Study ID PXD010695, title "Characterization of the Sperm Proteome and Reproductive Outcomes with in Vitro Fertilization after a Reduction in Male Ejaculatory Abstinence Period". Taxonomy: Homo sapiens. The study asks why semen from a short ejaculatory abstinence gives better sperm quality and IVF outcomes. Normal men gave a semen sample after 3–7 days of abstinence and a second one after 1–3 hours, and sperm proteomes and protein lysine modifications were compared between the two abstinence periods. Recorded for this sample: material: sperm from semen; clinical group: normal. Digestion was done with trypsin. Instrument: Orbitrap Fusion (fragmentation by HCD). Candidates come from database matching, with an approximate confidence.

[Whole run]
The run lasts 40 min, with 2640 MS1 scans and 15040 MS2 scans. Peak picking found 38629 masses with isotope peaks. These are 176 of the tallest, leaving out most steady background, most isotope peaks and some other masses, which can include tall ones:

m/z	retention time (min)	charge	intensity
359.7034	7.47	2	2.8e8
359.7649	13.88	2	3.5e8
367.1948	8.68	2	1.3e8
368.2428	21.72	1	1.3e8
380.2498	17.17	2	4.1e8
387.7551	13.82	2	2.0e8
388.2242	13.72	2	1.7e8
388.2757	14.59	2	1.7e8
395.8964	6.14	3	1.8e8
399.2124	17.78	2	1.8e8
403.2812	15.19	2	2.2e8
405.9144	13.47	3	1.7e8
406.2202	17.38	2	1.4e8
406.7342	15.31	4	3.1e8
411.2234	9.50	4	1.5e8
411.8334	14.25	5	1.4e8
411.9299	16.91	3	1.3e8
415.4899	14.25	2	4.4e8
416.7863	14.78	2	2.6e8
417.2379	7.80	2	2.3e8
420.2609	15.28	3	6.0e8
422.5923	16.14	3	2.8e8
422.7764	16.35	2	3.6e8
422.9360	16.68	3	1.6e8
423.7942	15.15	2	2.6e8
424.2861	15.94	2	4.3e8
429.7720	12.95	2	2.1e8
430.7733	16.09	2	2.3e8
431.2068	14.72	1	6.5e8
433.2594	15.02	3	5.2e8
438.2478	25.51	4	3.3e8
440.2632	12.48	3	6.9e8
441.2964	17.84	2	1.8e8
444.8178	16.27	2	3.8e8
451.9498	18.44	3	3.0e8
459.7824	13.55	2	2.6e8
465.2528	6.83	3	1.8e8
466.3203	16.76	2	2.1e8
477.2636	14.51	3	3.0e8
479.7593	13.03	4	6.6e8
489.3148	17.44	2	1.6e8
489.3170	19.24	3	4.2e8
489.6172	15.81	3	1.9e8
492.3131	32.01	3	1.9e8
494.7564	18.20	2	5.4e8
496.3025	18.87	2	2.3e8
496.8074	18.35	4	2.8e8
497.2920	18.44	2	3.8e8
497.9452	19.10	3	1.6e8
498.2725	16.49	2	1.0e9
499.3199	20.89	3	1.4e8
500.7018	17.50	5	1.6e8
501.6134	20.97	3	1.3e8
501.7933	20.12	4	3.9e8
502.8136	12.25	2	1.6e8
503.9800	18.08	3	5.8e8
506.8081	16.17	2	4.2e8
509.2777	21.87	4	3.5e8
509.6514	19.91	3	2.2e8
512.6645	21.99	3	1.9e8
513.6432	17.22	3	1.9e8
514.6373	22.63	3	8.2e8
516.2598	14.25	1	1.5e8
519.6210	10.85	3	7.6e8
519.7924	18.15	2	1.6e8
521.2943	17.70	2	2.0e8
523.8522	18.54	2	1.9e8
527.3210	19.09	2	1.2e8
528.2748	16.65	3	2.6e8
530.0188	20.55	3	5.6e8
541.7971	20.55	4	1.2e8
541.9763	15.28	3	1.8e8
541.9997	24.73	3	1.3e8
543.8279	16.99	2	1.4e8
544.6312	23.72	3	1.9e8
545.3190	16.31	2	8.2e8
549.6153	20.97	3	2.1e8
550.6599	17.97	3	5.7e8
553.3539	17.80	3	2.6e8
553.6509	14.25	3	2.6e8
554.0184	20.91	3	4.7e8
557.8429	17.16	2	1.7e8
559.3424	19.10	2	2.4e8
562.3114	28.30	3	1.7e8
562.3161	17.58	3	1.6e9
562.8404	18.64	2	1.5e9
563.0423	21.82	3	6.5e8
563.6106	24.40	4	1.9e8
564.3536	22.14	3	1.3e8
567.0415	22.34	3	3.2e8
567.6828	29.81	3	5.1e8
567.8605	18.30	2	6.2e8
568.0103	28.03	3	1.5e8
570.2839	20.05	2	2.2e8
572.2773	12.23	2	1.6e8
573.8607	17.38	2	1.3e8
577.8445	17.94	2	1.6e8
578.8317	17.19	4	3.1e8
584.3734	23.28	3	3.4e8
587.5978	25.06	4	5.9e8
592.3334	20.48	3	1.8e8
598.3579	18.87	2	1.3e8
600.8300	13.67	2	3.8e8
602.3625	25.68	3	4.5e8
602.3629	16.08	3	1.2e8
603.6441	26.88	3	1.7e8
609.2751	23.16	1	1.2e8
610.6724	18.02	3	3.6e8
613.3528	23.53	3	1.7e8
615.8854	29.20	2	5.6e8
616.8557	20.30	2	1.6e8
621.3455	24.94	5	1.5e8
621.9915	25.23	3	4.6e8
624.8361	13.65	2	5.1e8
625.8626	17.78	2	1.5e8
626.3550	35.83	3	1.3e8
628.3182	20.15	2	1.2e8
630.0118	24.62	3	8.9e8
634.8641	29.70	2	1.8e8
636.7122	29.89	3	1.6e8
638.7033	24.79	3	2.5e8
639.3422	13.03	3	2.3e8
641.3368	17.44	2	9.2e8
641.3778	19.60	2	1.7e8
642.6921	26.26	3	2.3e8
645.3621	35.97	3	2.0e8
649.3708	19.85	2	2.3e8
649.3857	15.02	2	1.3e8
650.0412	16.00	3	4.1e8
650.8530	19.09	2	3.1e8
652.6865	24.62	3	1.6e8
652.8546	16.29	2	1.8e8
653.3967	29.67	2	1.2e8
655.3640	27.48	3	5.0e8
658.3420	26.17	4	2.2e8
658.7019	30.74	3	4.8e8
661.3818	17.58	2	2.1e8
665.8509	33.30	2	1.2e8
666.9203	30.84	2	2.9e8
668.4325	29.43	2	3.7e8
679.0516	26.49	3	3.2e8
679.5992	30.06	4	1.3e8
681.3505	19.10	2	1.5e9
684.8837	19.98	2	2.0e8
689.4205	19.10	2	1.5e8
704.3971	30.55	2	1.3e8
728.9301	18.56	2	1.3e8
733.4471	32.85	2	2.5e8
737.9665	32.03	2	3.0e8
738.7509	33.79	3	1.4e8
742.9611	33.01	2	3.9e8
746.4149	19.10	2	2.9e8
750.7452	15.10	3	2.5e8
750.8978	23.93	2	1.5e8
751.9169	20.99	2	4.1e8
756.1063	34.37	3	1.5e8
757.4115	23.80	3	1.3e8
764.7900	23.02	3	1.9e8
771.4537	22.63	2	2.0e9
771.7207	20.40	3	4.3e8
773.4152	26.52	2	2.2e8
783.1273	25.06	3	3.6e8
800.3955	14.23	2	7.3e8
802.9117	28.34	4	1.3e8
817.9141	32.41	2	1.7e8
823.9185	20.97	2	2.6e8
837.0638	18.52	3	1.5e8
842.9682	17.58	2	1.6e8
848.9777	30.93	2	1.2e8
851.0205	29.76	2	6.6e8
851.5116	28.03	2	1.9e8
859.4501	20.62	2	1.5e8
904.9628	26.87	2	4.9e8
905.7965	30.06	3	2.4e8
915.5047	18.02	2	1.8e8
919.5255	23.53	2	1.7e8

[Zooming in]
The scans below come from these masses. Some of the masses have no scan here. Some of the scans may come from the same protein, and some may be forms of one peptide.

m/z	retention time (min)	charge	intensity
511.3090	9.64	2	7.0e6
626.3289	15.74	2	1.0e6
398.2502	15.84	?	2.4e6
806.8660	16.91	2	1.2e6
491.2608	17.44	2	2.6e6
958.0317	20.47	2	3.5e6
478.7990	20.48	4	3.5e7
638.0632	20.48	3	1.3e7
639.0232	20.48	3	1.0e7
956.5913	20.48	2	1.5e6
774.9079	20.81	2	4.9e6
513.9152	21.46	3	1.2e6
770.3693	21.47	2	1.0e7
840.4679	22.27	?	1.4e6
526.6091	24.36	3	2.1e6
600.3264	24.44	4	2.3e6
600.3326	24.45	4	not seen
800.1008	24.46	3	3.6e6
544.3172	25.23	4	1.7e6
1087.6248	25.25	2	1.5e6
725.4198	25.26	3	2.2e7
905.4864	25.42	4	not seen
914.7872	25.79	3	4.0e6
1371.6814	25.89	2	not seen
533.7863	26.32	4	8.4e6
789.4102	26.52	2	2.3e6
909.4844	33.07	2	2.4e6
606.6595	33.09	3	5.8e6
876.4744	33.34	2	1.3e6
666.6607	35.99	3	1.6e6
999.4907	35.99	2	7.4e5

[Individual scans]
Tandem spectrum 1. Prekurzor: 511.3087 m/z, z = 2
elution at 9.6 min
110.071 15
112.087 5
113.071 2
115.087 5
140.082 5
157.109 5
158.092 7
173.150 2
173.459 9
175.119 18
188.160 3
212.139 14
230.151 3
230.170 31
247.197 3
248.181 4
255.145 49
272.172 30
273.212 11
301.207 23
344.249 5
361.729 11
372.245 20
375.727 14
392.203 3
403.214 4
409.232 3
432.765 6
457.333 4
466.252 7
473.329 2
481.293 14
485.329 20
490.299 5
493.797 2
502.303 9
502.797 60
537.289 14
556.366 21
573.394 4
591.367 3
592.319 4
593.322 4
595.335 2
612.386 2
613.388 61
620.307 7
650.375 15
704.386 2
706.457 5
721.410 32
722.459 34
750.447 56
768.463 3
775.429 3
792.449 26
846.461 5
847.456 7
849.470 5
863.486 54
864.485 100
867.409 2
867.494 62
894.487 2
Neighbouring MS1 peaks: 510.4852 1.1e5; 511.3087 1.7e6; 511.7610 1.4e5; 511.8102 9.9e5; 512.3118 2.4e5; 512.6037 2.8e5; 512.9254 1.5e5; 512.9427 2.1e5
What each peak is:
mz,ion
175.119,y1
272.172,y2
409.232,y3
466.252,y4
537.289,y5
650.375,y6
721.410,y7
301.207,b1
372.245,b2
485.329,b3
556.366,b4
613.388,b5
750.447,b6
375.727,b6 2+
157.109,y1-H2O
158.092,y1-NH3
255.145,y2-NH3
392.203,y3-NH3
704.386,y7-NH3
273.212,a1
344.249,a2
457.333,a3
502.303,parent-H2O 2+
502.797,parent-NH3 2+
110.071,H immonium
112.087,R-NH3 immonium
230.170,tag ion
Sequences that fit: {"[+229.1629]-AALAGHPR": 0.99}
From: Platelet-activating factor acetylhydrolase IB subunit alpha1 (PAFAH1B3, Q15102)

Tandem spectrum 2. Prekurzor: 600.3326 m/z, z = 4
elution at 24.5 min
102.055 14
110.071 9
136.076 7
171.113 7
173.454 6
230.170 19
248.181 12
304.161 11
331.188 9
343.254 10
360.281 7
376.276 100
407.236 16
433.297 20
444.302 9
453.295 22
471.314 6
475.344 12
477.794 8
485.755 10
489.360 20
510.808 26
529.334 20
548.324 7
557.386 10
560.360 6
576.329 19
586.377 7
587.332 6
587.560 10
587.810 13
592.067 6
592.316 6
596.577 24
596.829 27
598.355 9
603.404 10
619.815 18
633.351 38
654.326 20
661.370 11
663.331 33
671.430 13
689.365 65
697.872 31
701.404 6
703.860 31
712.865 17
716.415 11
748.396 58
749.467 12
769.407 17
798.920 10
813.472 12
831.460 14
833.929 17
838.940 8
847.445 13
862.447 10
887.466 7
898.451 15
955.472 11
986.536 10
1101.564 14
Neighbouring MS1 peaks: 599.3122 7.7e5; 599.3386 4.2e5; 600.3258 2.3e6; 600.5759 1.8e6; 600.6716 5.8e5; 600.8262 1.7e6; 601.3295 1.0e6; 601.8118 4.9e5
What each peak is:
mz,ion
376.276,y1
489.360,y2
603.404,y3
471.314,b2
701.404,b4
1101.564,b8
619.815,b9 2+
663.331,b10 2+
712.865,b11 2+
769.407,b12 2+
833.929,b13 2+
898.451,b14 2+
955.472,b15 2+
586.377,y3-NH3
654.326,b10-H2O 2+
703.860,b11-H2O 2+
102.055,E immonium
110.071,H immonium
230.170,tag ion
Sequences that fit: {"[+229.1629]-QLTEEDGVHSVIEENIK[+229.1629]": 0.90}
From: Acetyl-CoA carboxylase 1 (ACACA, Q13085)

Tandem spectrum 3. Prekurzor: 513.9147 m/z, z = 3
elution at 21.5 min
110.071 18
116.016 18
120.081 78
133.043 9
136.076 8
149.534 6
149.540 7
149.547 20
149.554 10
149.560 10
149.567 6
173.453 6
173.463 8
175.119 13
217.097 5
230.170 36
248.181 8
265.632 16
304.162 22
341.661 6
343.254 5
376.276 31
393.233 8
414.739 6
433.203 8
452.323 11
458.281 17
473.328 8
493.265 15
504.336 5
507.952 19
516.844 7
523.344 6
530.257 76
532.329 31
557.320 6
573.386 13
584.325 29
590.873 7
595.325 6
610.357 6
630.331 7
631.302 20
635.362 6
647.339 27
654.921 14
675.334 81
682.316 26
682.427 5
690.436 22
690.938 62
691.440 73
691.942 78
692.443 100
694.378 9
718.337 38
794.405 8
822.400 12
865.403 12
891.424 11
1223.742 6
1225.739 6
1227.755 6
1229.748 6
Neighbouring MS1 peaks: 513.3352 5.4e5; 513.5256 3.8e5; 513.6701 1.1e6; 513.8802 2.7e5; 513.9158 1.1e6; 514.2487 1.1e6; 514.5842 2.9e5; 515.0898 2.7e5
What each peak is:
mz,ion
175.119,y1
304.162,y2
433.203,y3
530.257,y4
265.632,y4 2+
631.302,y5
718.337,y6
865.403,y7
343.254,b1
458.281,b2
675.334,b4
822.400,b5
891.424,b6-H2O
647.339,a4
794.405,a5
120.081,F immonium
133.043,C(cam) immonium
230.170,tag ion
Sequences that fit: {"[+229.1629]-LDGC[+57.0215]FSTPEER": 0.99}
From: Alpha-N-acetylgalactosaminidase (NAGA, P17050)

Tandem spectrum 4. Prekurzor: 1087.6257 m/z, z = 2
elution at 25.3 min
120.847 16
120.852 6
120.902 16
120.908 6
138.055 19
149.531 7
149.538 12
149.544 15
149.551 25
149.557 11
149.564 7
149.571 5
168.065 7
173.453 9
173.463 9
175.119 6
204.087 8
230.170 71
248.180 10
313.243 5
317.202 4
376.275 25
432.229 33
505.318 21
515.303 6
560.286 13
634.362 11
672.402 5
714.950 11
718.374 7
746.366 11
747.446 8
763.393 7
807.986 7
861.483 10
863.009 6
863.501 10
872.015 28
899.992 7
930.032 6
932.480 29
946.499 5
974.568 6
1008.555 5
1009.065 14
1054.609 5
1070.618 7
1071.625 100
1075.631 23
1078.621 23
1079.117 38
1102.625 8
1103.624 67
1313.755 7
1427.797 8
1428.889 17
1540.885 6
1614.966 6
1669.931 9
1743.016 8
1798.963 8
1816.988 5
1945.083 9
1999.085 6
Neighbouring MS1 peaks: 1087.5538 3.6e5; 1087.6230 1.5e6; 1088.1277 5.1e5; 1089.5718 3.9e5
What each peak is:
mz,ion
376.275,y1
505.318,y2
634.362,y3
747.446,y4
861.483,y5
974.568,y6
1071.625,y7
1428.889,y8
714.950,y8 2+
1614.966,y9
807.986,y9 2+
1743.016,y10
872.015,y10 2+
317.202,b1
432.229,b2
560.286,b3
746.366,b4
1103.624,b5
1313.755,b7
1427.797,b8
1540.885,b9
1669.931,b10
1798.963,b11
899.992,b11 2+
1054.609,y7-NH3
863.009,y10-H2O 2+
863.501,y10-NH3 2+
718.374,a4
1075.631,a5
1078.621,parent-H2O 2+
1079.117,parent-NH3 2+
672.402,int QWK[+229.1629]
230.170,tag ion
Sequences that fit: {"[+229.1629]-SDQWK[+229.1629]PLNLEEK[+229.1629]": 0.99}
From: Eukaryotic translation initiation factor 4 gamma 1 (EIF4G1, Q04637)

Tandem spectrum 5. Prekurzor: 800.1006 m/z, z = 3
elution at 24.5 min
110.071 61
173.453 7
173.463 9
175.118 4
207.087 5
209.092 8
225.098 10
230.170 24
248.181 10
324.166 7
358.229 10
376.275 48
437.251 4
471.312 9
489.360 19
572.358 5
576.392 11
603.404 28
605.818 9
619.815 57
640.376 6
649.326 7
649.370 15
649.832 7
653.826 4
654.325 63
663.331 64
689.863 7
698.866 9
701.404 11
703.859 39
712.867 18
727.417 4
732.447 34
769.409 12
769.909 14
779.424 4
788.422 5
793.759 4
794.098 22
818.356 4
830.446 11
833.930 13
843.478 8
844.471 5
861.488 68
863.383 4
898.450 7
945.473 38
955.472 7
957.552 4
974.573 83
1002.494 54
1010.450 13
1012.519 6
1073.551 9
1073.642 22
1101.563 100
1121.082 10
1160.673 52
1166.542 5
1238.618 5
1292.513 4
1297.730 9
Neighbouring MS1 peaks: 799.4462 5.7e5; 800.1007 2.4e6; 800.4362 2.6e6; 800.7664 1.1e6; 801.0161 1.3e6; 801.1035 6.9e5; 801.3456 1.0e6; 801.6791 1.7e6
Same neutral mass as scan 2, in a different charge state and at about the same time. Recurring here: scan 2's b11 2+, b12 2+, b13 2+, b14 2+, b15 2+, y1, y2 and y3.
What each peak is:
mz,ion
376.275,y1
489.360,y2
603.404,y3
732.447,y4
861.488,y5
974.573,y6
1073.642,y7
1160.673,y8
1297.730,y9
649.370,y9 2+
727.417,y11 2+
358.229,b1
471.312,b2
572.358,b3
701.404,b4
830.446,b5
945.473,b6
1002.494,b7
1101.563,b8
1238.618,b9
619.815,b9 2+
663.331,b10 2+
712.867,b11 2+
769.409,b12 2+
833.930,b13 2+
898.450,b14 2+
955.472,b15 2+
843.478,y5-H2O
957.552,y6-NH3
1012.519,y16-NH3 2+
654.325,b10-H2O 2+
703.859,b11-H2O 2+
794.098,parent-H2O 3+
207.087,int HS-H2O
225.098,int HS
324.166,int VHS
437.251,int HSVI
110.071,H immonium
230.170,tag ion
769.909,b12 2+ 13C
Sequences that fit: {"[+229.1629]-QLTEEDGVHSVIEENIK[+229.1629]": 0.99}
From: Acetyl-CoA carboxylase 1 (ACACA, Q13085)
Probably co-isolated: [+229.1629]-EC[+57.0215]PSDEC[+57.0215]GAGVFMASHFDR [z=3] - y1 175.118, b5 818.356, y7 863.383, y8 1010.450, y10 1166.542, b10 1292.513

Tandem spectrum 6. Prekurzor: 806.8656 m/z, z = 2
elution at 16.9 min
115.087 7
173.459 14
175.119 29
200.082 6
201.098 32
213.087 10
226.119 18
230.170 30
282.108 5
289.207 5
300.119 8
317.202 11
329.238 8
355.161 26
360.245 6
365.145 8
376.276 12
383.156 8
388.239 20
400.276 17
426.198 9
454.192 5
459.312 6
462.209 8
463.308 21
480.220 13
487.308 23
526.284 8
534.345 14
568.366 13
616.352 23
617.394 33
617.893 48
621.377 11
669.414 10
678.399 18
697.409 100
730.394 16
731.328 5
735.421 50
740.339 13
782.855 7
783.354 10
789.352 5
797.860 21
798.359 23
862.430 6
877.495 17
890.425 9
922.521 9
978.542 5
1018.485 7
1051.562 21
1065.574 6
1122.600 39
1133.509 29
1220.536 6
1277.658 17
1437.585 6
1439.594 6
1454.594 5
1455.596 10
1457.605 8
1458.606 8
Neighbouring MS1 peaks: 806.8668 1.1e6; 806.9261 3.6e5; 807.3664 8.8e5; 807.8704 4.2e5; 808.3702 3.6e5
What each peak is:
mz,ion
175.119,y1
480.220,y3
317.202,b1
388.239,b2
487.308,b3
616.352,b4
730.394,b5
890.425,b6
1018.485,b7
1133.509,b8
1220.536,b9
462.209,y3-H2O
289.207,a1
360.245,a2
459.312,a3
862.430,a6
797.860,parent-H2O 2+
230.170,tag ion
798.359,parent-H2O 2+ 13C
Sequences that fit: {"[+229.1629]-SAVENC[+57.0215]QDSW[+31.9898]R": 0.90}
From: 6-phosphogluconate dehydrogenase, decarboxylating (PGD, P52209)

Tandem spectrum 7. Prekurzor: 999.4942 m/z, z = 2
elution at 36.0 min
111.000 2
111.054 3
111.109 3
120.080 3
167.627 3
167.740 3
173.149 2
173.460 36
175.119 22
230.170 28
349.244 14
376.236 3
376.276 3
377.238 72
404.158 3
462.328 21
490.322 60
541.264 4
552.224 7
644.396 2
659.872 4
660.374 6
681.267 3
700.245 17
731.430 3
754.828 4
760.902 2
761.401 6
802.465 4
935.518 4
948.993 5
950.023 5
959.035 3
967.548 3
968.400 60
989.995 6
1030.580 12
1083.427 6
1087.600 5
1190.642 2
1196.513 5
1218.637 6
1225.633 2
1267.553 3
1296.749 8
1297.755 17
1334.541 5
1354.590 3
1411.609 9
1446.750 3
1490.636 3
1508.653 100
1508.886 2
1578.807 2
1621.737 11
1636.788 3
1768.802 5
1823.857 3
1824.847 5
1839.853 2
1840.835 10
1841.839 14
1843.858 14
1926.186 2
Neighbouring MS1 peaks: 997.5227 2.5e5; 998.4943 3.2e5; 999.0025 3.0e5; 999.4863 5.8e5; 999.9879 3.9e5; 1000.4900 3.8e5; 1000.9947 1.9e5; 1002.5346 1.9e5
What each peak is:
mz,ion
175.119,y1
552.224,y4
681.267,y5
968.400,y8
1083.427,y9
1196.513,y10
1267.553,y11
1354.590,y12
1411.609,y13
1508.653,y14
754.828,y14 2+
1621.737,y15
377.238,b1
490.322,b2
644.396,b4
731.430,b5
802.465,b6
1030.580,b8
1087.600,b9
1218.637,b10
1446.750,b12
1823.857,b15
404.158,y3-NH3
1490.636,y14-H2O
349.244,a1
462.328,a2
1190.642,a10
541.264,int PGSALN[+0.9840]
120.080,F immonium
230.170,tag ion
1824.847,b15 13C
Sequences that fit: {"[+229.1629]-FIPGSALN[+0.9840]GMVEMMDR": 0.90}
From: Isoleucine--tRNA ligase, mitochondrial (IARS2, Q9NSE4)

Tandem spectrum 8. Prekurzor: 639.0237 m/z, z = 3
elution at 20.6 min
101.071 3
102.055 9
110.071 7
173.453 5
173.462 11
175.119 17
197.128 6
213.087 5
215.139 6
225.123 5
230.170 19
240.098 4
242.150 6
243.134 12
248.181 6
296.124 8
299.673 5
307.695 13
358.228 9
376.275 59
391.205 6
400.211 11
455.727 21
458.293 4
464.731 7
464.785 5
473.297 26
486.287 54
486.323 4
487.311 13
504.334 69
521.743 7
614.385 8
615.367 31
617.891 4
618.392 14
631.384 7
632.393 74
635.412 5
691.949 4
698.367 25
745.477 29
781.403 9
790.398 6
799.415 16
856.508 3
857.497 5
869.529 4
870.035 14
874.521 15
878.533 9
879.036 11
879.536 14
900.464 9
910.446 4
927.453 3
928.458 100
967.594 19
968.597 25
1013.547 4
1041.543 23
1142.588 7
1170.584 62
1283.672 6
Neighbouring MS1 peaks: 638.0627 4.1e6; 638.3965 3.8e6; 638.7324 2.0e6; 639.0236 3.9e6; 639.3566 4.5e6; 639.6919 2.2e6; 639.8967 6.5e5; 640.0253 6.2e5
What each peak is:
mz,ion
376.275,y1
504.334,y2
632.393,y3
745.477,y4
874.521,y5
358.228,b1
486.287,b2
698.367,b4
799.415,b5
928.458,b6
1041.543,b7
1170.584,b8
1283.672,b9
486.323,y2-H2O
487.311,y2-NH3
614.385,y3-H2O
615.367,y3-NH3
856.508,y5-H2O
857.497,y5-NH3
781.403,b5-H2O
910.446,b6-H2O
458.293,a2
900.464,a6
1013.547,a7
1142.588,a8
213.087,int PD
215.139,int EL-CO
225.123,int EL-H2O
242.150,int IQ
243.134,int EL
101.071,Q immonium
102.055,E immonium
230.170,tag ion
Sequences that fit: {"[+229.1629]-QQPDTELEIQQK[+229.1629]": 0.99}
From: Isoleucine--tRNA ligase, mitochondrial (IARS2, Q9NSE4)

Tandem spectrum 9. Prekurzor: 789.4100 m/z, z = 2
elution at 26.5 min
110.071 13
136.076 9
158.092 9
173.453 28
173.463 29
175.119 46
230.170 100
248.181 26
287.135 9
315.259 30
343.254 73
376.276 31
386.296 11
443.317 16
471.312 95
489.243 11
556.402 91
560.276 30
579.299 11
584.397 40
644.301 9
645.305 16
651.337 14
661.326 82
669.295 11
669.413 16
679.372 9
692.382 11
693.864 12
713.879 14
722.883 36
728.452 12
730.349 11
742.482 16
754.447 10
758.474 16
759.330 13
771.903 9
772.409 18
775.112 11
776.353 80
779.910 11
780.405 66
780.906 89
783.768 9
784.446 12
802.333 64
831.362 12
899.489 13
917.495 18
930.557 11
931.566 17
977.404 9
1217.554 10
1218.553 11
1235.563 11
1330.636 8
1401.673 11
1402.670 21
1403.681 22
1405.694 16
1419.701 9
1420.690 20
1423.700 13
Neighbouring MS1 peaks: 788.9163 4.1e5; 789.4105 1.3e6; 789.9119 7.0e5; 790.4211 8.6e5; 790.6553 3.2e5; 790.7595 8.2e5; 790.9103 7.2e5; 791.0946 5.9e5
What each peak is:
mz,ion
175.119,y1
489.243,y4
560.276,y5
661.326,y6
776.353,y7
1235.563,y10
343.254,b1
471.312,b2
584.397,b3
917.495,b5
158.092,y1-NH3
287.135,y2-NH3
644.301,y6-NH3
759.330,y7-NH3
977.404,y8-NH3
1217.554,y10-H2O
899.489,b5-H2O
315.259,a1
443.317,a2
556.402,a3
780.405,parent-H2O 2+
230.170,tag ion
780.906,parent-H2O 2+ 13C
1218.553,y10-H2O 13C
Sequences that fit: {"[+229.1629]-LQIW[+31.9898]DTAGQER": 0.40, "[+229.1629]-LQLW[+31.9898]DTAGQER": 0.40}
Leucine and isoleucine cannot be told apart here.
From: Ras-related protein Rab-1A (RAB1A, P62820) (or a close relative)

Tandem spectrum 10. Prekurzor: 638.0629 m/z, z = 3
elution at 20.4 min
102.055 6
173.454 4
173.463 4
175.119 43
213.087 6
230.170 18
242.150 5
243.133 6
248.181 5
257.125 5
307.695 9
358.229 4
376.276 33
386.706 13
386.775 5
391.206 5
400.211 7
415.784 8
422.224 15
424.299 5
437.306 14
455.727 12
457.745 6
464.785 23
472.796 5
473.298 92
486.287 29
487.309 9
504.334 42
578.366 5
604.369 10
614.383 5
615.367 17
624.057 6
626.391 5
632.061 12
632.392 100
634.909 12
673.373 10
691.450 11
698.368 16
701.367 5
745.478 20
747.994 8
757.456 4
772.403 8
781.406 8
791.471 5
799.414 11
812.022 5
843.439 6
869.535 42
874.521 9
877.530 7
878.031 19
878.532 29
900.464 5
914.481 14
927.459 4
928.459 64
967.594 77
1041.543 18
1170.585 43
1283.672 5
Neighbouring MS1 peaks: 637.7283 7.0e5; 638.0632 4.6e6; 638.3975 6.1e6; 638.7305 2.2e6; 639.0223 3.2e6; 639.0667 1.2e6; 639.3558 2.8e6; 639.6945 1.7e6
What each peak is:
mz,ion
175.119,y1
757.456,y6
967.594,y8
415.784,b3 2+
473.298,b4 2+
578.366,b6 2+
634.909,b7 2+
691.450,b8 2+
747.994,b9 2+
812.022,b10 2+
869.535,b11 2+
464.785,b4-NH3 2+
626.391,b7-NH3 2+
632.061,parent-H2O 3+
632.392,parent-NH3 3+
213.087,int DP
242.150,int LQ
230.170,tag ion
Sequences that fit: {"[+229.1629]-SK[+229.1629]RDPIIILQDR": 0.99}
From: Pyruvate dehydrogenase E1 component subunit alpha, testis-specific form, mitochondrial (PDHA2, P29803)
Probably co-isolated: [+229.1629]-QQPDTELEIQQK[+229.1629] [z=3] - y1 376.276, b2 486.287, y2 504.334, b4 698.368, y4 745.478, b5 799.414, y5 874.521, b6 928.459, b7 1041.543, b8 1170.585, b9 1283.672

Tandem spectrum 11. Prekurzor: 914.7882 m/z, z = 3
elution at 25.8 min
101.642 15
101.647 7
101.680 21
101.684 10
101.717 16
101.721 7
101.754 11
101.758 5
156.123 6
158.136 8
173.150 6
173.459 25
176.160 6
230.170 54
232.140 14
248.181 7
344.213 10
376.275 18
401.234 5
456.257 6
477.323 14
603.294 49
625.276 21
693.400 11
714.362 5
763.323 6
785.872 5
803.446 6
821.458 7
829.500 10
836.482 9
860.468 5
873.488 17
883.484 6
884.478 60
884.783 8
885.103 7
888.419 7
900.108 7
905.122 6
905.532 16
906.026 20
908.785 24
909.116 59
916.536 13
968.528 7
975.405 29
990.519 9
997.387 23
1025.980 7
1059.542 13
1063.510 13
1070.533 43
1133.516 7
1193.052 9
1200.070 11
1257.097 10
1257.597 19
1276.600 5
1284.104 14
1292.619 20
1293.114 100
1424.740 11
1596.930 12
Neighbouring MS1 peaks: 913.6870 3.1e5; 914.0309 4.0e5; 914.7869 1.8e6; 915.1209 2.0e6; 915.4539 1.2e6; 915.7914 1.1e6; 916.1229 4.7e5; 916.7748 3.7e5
What each peak is:
mz,ion
456.257,y4
884.478,y8
1424.740,y13
1063.510,b8
908.785,parent-H2O 3+
909.116,parent-NH3 3+
230.170,tag ion
Sequences that fit: {"[+229.1629]-EATNTTSEPSAPSQDLLDLSPSPR": 0.60}
From: TOM1-like protein 1 (TOM1L1, O75674), if the peptide is right

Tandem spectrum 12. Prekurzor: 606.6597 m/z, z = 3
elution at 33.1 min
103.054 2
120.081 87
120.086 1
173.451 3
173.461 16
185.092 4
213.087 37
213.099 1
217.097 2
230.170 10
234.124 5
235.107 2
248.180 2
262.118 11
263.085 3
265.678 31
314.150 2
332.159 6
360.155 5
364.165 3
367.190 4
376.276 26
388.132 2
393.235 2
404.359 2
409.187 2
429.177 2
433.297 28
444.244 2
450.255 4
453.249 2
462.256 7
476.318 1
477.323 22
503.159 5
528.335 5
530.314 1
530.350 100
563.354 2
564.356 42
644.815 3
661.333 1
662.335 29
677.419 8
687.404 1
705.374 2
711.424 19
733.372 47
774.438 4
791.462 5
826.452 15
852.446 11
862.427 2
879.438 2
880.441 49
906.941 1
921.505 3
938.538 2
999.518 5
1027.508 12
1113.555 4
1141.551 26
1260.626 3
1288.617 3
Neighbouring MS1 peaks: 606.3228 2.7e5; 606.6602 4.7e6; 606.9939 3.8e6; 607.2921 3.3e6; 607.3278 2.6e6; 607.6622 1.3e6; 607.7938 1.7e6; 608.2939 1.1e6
What each peak is:
mz,ion
376.276,y1
433.297,y2
530.350,y3
265.678,y3 2+
677.419,y4
791.462,y5
938.538,y6
393.235,b1
450.255,b2
662.335,b4
733.372,b5
880.441,b6
1027.508,b7
1141.551,b8
1288.617,b9
774.438,y5-NH3
921.505,y6-NH3
862.427,b6-H2O
705.374,a5
852.446,a6
999.518,a7
1113.555,a8
1260.626,a9
185.092,int PD-CO
213.087,int PD
234.124,int FN-CO
262.118,int FN
409.187,int FFN
120.081,F immonium
230.170,tag ion
Sequences that fit: {"[+229.1629]-YGPDAFFNFPGK[+229.1629]": 0.99}
From: Lipopolysaccharide-responsive and beige-like anchor protein (LRBA, P50851)

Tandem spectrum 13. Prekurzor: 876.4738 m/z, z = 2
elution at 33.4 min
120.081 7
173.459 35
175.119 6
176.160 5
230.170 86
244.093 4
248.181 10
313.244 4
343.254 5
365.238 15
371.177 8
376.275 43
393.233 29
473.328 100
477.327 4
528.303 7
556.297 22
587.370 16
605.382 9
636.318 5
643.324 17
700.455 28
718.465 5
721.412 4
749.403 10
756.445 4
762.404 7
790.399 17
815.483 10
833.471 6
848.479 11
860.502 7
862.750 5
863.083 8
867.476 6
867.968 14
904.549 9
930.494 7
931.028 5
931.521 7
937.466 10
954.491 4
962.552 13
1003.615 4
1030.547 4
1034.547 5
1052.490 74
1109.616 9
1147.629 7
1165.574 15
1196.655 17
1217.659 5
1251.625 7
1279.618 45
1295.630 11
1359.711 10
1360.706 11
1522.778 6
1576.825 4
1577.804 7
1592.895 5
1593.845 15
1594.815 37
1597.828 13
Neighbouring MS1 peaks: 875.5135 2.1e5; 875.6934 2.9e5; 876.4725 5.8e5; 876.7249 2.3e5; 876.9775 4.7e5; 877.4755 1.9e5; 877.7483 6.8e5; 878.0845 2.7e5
What each peak is:
mz,ion
376.275,y1
473.328,y2
587.370,y3
700.455,y4
815.483,y5
962.552,y6
1109.616,y7
1196.655,y8
1359.711,y9
393.233,b1
556.297,b2
643.324,b3
790.399,b4
937.466,b5
1052.490,b6
1165.574,b7
1279.618,b8
365.238,a1
528.303,a2
762.404,a4
1251.625,a8
867.476,parent-H2O 2+
867.968,parent-NH3 2+
120.081,F immonium
230.170,tag ion
1360.706,y9 13C
Sequences that fit: {"[+229.1629]-YYSFFDLNPK[+229.1629]": 0.99}
From: Fermitin family homolog 1 (FERMT1, Q9BQL6) (or a close relative)

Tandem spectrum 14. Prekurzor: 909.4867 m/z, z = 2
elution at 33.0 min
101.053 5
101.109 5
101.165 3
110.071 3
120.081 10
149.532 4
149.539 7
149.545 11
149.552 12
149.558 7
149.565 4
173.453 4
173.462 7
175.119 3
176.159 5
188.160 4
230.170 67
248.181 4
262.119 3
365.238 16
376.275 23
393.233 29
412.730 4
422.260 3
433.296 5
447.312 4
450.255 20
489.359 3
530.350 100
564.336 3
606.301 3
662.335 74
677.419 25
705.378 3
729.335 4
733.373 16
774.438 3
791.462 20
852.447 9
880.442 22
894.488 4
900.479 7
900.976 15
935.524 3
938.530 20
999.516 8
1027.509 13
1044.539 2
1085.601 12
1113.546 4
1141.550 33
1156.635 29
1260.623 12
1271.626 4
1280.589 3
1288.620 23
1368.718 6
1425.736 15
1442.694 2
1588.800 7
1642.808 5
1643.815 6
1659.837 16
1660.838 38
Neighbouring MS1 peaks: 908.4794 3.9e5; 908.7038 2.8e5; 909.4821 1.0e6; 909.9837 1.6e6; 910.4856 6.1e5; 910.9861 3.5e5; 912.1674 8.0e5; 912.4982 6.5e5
Same neutral mass as scan 12, in a different charge state and at about the same time. Shared peaks include that scan's b8, b9, y1, y2, y3, y4, y5 and y6.
What each peak is:
mz,ion
376.275,y1
433.296,y2
530.350,y3
677.419,y4
791.462,y5
938.530,y6
1085.601,y7
1156.635,y8
1368.718,y10
1425.736,y11
393.233,b1
450.255,b2
662.335,b4
733.373,b5
880.442,b6
1027.509,b7
1141.550,b8
1288.620,b9
1442.694,b11
774.438,y5-NH3
365.238,a1
422.260,a2
705.378,a5
852.447,a6
999.516,a7
1260.623,a9
900.479,parent-H2O 2+
900.976,parent-NH3 2+
262.119,int FN
120.081,F immonium
230.170,tag ion
Sequences that fit: {"[+229.1629]-YGPDAFFNFPGK[+229.1629]": 0.99}
From: Lipopolysaccharide-responsive and beige-like anchor protein (LRBA, P50851)

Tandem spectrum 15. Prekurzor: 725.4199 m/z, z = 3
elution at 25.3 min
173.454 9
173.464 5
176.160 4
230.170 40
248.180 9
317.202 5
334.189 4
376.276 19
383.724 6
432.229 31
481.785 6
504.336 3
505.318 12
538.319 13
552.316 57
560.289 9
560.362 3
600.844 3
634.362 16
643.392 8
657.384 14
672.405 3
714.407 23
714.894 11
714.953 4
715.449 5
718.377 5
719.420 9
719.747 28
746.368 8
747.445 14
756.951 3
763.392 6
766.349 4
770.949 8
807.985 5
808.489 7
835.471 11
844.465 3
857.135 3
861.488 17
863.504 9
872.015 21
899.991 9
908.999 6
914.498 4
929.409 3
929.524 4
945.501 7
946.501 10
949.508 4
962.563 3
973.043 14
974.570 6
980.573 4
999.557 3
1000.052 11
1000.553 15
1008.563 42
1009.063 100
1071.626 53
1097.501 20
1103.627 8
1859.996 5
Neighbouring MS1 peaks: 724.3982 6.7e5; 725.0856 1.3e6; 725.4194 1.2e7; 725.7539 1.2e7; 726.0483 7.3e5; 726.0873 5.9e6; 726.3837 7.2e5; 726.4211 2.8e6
Same neutral mass as scan 4, at another charge and at about the same time. Recurring here: scan 4's y2, y3, y4, y5, y6, y7, y9 2+ and y10 2+.
What each peak is:
mz,ion
376.276,y1
505.318,y2
634.362,y3
747.445,y4
861.488,y5
974.570,y6
1071.626,y7
807.985,y9 2+
872.015,y10 2+
929.524,y11 2+
317.202,b1
432.229,b2
560.289,b3
746.368,b4
1103.627,b5
552.316,b5 2+
600.844,b6 2+
657.384,b7 2+
714.407,b8 2+
770.949,b9 2+
835.471,b10 2+
899.991,b11 2+
844.465,y5-NH3
863.504,y10-NH3 2+
718.377,a4
719.420,parent-H2O 3+
719.747,parent-NH3 3+
672.405,int QWK[+229.1629]
230.170,tag ion
808.489,y9 2+ 13C
Sequences that fit: {"[+229.1629]-SDQWK[+229.1629]PLNLEEK[+229.1629]": 0.99}
From: Eukaryotic translation initiation factor 4 gamma 1 (EIF4G1, Q04637)

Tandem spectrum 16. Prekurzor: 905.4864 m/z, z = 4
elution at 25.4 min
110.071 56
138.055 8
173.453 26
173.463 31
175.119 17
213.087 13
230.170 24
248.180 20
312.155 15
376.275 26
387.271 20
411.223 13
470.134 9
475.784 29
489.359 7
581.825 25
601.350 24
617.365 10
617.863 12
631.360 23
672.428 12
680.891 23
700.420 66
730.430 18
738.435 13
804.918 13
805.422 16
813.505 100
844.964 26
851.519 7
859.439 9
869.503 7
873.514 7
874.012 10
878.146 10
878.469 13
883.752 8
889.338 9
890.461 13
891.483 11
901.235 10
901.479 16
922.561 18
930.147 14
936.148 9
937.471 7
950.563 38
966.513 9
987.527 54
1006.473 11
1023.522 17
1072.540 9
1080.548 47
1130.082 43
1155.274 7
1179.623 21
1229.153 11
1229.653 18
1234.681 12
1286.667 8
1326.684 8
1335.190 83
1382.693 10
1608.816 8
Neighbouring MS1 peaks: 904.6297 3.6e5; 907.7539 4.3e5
What each peak is:
mz,ion
175.119,y1
387.271,y3
987.527,y9
844.964,y13 2+
966.513,y15 2+
1023.522,y17 2+
1080.548,y18 2+
1130.082,y19 2+
1179.623,y20 2+
1229.153,y21 2+
1286.667,y22 2+
1335.190,y23 2+
936.148,y24 3+
601.350,b4
700.420,b5
813.505,b6
950.563,b7
475.784,b7 2+
581.825,b9 2+
631.360,b10 2+
680.891,b11 2+
730.430,b12 2+
878.146,b21 3+
1326.684,y23-NH3 2+
672.428,a5
901.235,parent-NH3 4+
213.087,int PD
312.155,int PDV
411.223,int PDVV
110.071,H immonium
230.170,tag ion
901.479,parent-NH3 4+ 13C
1229.653,y21 2+ 13C
Sequences that fit: {"[+229.1629]-SLGNVIHPDVVVNGGQDQSK[+229.1629]EPPYGADVLR": 0.99}
From: Isoleucine--tRNA ligase, mitochondrial (IARS2, Q9NSE4)

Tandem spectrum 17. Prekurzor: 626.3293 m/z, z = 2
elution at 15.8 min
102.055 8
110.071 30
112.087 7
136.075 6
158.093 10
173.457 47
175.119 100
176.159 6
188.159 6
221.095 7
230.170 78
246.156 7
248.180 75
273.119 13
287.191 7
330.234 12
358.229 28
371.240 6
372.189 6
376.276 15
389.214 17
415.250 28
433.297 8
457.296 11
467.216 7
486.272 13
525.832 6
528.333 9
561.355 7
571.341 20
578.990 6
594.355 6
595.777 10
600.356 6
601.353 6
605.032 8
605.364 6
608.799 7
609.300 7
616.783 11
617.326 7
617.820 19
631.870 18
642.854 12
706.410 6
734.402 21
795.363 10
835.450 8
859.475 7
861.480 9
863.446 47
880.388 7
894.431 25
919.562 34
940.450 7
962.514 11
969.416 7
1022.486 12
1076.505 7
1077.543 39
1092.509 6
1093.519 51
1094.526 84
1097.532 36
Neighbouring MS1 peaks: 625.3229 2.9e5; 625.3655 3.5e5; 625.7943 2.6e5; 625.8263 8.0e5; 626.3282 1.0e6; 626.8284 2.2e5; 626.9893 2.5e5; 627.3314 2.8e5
What each peak is:
mz,ion
175.119,y1
389.214,y3
795.363,y6
894.431,y7
358.229,b1
457.296,b2
571.341,b3
734.402,b4
863.446,b5
962.514,b6
1077.543,b7
158.093,y1-NH3
273.119,y2-NH3
372.189,y3-NH3
330.234,a1
706.410,a4
835.450,a5
617.326,parent-H2O 2+
617.820,parent-NH3 2+
102.055,E immonium
112.087,R-NH3 immonium
136.075,Y immonium
230.170,tag ion
Sequences that fit: {"[+229.1629]-QVNYEVDR": 0.99}
From: Acetyl-CoA carboxylase 1 (ACACA, Q13085)

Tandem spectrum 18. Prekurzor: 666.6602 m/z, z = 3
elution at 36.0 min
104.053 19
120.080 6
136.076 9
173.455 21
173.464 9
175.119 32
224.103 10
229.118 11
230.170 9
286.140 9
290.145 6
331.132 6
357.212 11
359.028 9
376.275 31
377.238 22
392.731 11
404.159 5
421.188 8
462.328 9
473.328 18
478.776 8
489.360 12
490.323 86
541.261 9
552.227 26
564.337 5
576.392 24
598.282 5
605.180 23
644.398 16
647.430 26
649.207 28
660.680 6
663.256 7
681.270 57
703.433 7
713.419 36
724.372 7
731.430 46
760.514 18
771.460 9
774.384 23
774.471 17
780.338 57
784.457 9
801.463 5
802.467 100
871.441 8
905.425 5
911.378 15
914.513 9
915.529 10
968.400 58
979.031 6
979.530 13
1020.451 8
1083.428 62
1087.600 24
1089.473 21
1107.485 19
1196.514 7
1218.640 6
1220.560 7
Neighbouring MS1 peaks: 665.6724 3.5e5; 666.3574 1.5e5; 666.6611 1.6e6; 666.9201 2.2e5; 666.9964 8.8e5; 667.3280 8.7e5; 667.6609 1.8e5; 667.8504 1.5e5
Same neutral mass as scan 7, in a different charge state and at about the same time. The peaks in common include that scan's b9, b10, y1, y4, y5, y8, y9 and y10.
What each peak is:
mz,ion
175.119,y1
290.145,y2
421.188,y3
552.227,y4
681.270,y5
780.338,y6
911.378,y7
968.400,y8
1083.428,y9
1196.514,y10
377.238,b1
490.323,b2
644.398,b4
731.430,b5
802.467,b6
1087.600,b9
1218.640,b10
404.159,y3-NH3
663.256,y5-H2O
713.419,b5-H2O
784.457,b6-H2O
462.328,a2
703.433,a5
774.471,a6
229.118,int LN[+0.9840]
286.140,int LN[+0.9840]G
541.261,int PGSALN[+0.9840]
104.053,M immonium
120.080,F immonium
230.170,tag ion
Sequences that fit: {"[+229.1629]-FIPGSALN[+0.9840]GMVEMMDR": 0.99}
From: Isoleucine--tRNA ligase, mitochondrial (IARS2, Q9NSE4)

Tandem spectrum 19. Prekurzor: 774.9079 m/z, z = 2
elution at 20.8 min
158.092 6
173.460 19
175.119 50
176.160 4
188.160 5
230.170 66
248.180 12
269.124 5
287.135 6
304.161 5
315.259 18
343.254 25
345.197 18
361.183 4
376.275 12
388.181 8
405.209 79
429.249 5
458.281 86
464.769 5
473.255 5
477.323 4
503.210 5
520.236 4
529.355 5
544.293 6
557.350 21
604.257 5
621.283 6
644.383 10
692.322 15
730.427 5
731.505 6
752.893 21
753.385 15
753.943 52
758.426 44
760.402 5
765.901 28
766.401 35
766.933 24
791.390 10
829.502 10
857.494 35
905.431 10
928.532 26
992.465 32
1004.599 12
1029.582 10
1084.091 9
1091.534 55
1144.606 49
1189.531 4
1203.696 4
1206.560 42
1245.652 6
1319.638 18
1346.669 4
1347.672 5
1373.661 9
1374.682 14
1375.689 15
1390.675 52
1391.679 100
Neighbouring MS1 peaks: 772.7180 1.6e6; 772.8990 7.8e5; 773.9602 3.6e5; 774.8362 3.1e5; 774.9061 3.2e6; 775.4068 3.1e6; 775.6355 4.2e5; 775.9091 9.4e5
What each peak is:
mz,ion
175.119,y1
304.161,y2
405.209,y3
520.236,y4
621.283,y5
692.322,y6
791.390,y7
905.431,y8
992.465,y9
1091.534,y10
1206.560,y11
343.254,b1
458.281,b2
557.350,b3
644.383,b4
758.426,b5
857.494,b6
928.532,b7
1029.582,b8
1144.606,b9
1245.652,b10
158.092,y1-NH3
287.135,y2-NH3
388.181,y3-NH3
503.210,y4-NH3
604.257,y5-NH3
1189.531,y11-NH3
315.259,a1
529.355,a3
730.427,a5
829.502,a6
765.901,parent-H2O 2+
766.401,parent-NH3 2+
230.170,tag ion
Sequences that fit: {"[+229.1629]-LDVSNVATDTER": 0.99}
From: Lipopolysaccharide-responsive and beige-like anchor protein (LRBA, P50851)

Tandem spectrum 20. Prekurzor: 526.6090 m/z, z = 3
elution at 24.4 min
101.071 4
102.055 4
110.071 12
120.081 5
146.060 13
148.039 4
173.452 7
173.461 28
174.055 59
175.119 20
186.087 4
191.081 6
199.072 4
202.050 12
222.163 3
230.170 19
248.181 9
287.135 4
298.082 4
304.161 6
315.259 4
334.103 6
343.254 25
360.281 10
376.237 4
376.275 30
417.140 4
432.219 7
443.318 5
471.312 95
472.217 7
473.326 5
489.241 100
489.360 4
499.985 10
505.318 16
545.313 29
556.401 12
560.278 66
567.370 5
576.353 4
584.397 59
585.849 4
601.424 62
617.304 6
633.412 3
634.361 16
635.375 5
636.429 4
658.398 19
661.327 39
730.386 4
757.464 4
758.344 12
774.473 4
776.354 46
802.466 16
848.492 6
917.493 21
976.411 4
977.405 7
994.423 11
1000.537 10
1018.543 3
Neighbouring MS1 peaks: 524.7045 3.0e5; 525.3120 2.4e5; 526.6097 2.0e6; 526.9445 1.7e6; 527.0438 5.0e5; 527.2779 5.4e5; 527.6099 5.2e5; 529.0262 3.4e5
What each peak is:
mz,ion
175.119,y1
304.161,y2
432.219,y3
489.241,y4
560.278,y5
661.327,y6
776.354,y7
994.423,y8
343.254,b1
471.312,b2
584.397,b3
802.466,b4
917.493,b5
1018.543,b6
287.135,y2-NH3
472.217,y4-NH3
758.344,y7-H2O
976.411,y8-H2O
977.405,y8-NH3
567.370,b3-NH3
1000.537,b6-H2O
315.259,a1
443.318,a2
556.401,a3
774.473,a4
186.087,int GQ
334.103,int W[+31.9898]D
101.071,Q immonium
102.055,E immonium
230.170,tag ion
Sequences that fit: {"[+229.1629]-LQIW[+31.9898]DTAGQER": 0.40, "[+229.1629]-LQLW[+31.9898]DTAGQER": 0.40}
Leucine and isoleucine cannot be told apart here.
From: Ras-related protein Rab-1A (RAB1A, P62820) (or a close relative)

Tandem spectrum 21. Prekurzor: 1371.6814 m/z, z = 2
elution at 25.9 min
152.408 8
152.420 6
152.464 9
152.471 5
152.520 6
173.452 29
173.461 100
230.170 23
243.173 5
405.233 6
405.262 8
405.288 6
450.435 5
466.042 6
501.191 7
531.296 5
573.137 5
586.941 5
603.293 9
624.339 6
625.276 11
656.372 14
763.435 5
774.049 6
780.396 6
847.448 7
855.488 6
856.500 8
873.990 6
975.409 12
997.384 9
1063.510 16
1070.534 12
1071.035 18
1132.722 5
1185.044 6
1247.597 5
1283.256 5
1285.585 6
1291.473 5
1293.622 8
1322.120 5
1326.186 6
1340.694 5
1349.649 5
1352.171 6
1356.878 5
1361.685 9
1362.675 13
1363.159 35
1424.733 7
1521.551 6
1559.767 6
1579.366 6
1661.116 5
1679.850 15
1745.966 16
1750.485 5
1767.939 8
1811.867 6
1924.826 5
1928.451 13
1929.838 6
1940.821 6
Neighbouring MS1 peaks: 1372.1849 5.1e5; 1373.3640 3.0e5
What each peak is:
mz,ion
656.372,y6
1424.733,y13
1679.850,y16
531.296,b3
1063.510,b8
1247.597,b10
1362.675,parent-H2O 2+
1363.159,parent-NH3 2+
230.170,tag ion
Sequences that fit: {"[+229.1629]-EATNTTSEPSAPSQDLLDLSPSPR": 0.90}
From: TOM1-like protein 1 (TOM1L1, O75674)

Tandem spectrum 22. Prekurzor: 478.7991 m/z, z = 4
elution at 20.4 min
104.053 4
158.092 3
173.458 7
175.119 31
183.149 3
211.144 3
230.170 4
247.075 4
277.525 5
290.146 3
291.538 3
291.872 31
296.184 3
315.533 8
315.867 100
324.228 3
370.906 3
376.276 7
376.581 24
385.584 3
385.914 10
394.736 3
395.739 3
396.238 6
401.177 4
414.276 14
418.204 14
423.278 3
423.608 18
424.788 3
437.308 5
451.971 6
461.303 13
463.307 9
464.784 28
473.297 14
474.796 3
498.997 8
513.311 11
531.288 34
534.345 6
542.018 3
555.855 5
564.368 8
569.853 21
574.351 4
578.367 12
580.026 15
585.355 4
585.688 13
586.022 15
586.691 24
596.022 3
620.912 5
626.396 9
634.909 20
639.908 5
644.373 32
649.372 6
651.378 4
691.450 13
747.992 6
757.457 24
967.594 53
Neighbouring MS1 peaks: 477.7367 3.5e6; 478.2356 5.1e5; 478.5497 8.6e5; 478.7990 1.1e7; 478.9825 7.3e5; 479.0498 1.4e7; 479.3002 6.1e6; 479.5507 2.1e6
Same neutral mass as scan 10, in a different charge state and at about the same time. Shared peaks include that scan's b4 2+, b6 2+, b7 2+, b8 2+, b9 2+, y1, y6 and y8.
What each peak is:
mz,ion
175.119,y1
290.146,y2
418.204,y3
531.288,y4
644.373,y5
757.457,y6
967.594,y8
277.525,b3 3+
473.297,b4 2+
315.867,b4 3+
578.367,b6 2+
385.914,b6 3+
634.909,b7 2+
423.608,b7 3+
691.450,b8 2+
461.303,b8 3+
747.992,b9 2+
498.997,b9 3+
580.026,b11 3+
158.092,y1-NH3
401.177,y3-NH3
464.784,b4-NH3 2+
513.311,b5-NH3 2+
569.853,b6-NH3 2+
626.396,b7-NH3 2+
183.149,int PI-CO
211.144,int PI
324.228,int PII
230.170,tag ion
Sequences that fit: {"[+229.1629]-SK[+229.1629]RDPIIILQDR": 0.99}
From: Pyruvate dehydrogenase E1 component subunit alpha, testis-specific form, mitochondrial (PDHA2, P29803)

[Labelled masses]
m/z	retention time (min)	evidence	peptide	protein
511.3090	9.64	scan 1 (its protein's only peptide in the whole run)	[+229.1629]-AALAGHPR	PAFAH1B3 (rests on one peptide)
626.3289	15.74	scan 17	[+229.1629]-QVNYEVDR	ACACA
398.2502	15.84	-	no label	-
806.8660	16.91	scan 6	[+229.1629]-SAVENC[+57.0215]QDSW[+31.9898]R	PGD
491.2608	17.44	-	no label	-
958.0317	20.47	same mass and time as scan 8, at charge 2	[+229.1629]-QQPDTELEIQQK[+229.1629]	IARS2
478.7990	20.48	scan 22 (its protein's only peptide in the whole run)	[+229.1629]-SK[+229.1629]RDPIIILQDR	PDHA2 (rests on one peptide)
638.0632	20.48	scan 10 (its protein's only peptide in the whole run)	[+229.1629]-SK[+229.1629]RDPIIILQDR	PDHA2 (rests on one peptide)
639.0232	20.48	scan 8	[+229.1629]-QQPDTELEIQQK[+229.1629]	IARS2
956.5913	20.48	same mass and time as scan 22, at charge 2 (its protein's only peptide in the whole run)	[+229.1629]-SK[+229.1629]RDPIIILQDR	PDHA2 (rests on one peptide)
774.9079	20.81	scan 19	[+229.1629]-LDVSNVATDTER	LRBA
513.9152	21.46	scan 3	[+229.1629]-LDGC[+57.0215]FSTPEER	NAGA
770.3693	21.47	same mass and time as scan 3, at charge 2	[+229.1629]-LDGC[+57.0215]FSTPEER	NAGA
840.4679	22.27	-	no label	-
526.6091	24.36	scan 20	[+229.1629]-LQIW[+31.9898]DTAGQER (I or L uncertain)	RAB1A (or a close relative)
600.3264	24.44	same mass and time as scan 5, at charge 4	[+229.1629]-QLTEEDGVHSVIEENIK[+229.1629]	ACACA
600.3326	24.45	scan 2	[+229.1629]-QLTEEDGVHSVIEENIK[+229.1629]	ACACA
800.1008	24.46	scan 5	[+229.1629]-QLTEEDGVHSVIEENIK[+229.1629]	ACACA
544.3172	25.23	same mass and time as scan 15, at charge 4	[+229.1629]-SDQWK[+229.1629]PLNLEEK[+229.1629]	EIF4G1
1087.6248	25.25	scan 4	[+229.1629]-SDQWK[+229.1629]PLNLEEK[+229.1629]	EIF4G1
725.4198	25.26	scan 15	[+229.1629]-SDQWK[+229.1629]PLNLEEK[+229.1629]	EIF4G1
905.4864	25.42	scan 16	[+229.1629]-SLGNVIHPDVVVNGGQDQSK[+229.1629]EPPYGADVLR	IARS2
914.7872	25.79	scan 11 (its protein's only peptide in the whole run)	[+229.1629]-EATNTTSEPSAPSQDLLDLSPSPR (uncertain)	TOM1L1, if the peptide is right (rests on one peptide)
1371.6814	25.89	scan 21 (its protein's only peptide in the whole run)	[+229.1629]-EATNTTSEPSAPSQDLLDLSPSPR	TOM1L1 (rests on one peptide)
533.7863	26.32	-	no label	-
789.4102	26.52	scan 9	[+229.1629]-LQIW[+31.9898]DTAGQER (I or L uncertain)	RAB1A (or a close relative)
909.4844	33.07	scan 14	[+229.1629]-YGPDAFFNFPGK[+229.1629]	LRBA
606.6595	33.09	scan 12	[+229.1629]-YGPDAFFNFPGK[+229.1629]	LRBA
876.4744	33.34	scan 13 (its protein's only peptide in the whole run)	[+229.1629]-YYSFFDLNPK[+229.1629]	FERMT1 (or a close relative) (rests on one peptide)
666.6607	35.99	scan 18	[+229.1629]-FIPGSALN[+0.9840]GMVEMMDR	IARS2
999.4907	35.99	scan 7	[+229.1629]-FIPGSALN[+0.9840]GMVEMMDR	IARS2

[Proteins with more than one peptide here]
- Scans 2, 5 and 17: 2 peptides of Acetyl-CoA carboxylase 1 (ACACA, Q13085). These scans cover residues 1339-1346 and 2277-2293 of its 2346 residues.
- Scans 7, 8, 16 and 18: 3 peptides of Isoleucine--tRNA ligase, mitochondrial (IARS2, Q9NSE4). These scans cover residues 79-90, 501-516 and 668-697 of its 1012 residues.
- Scans 12, 14 and 19: 2 peptides of Lipopolysaccharide-responsive and beige-like anchor protein (LRBA, P50851). These scans cover residues 201-212 and 1244-1255 of its 2863 residues.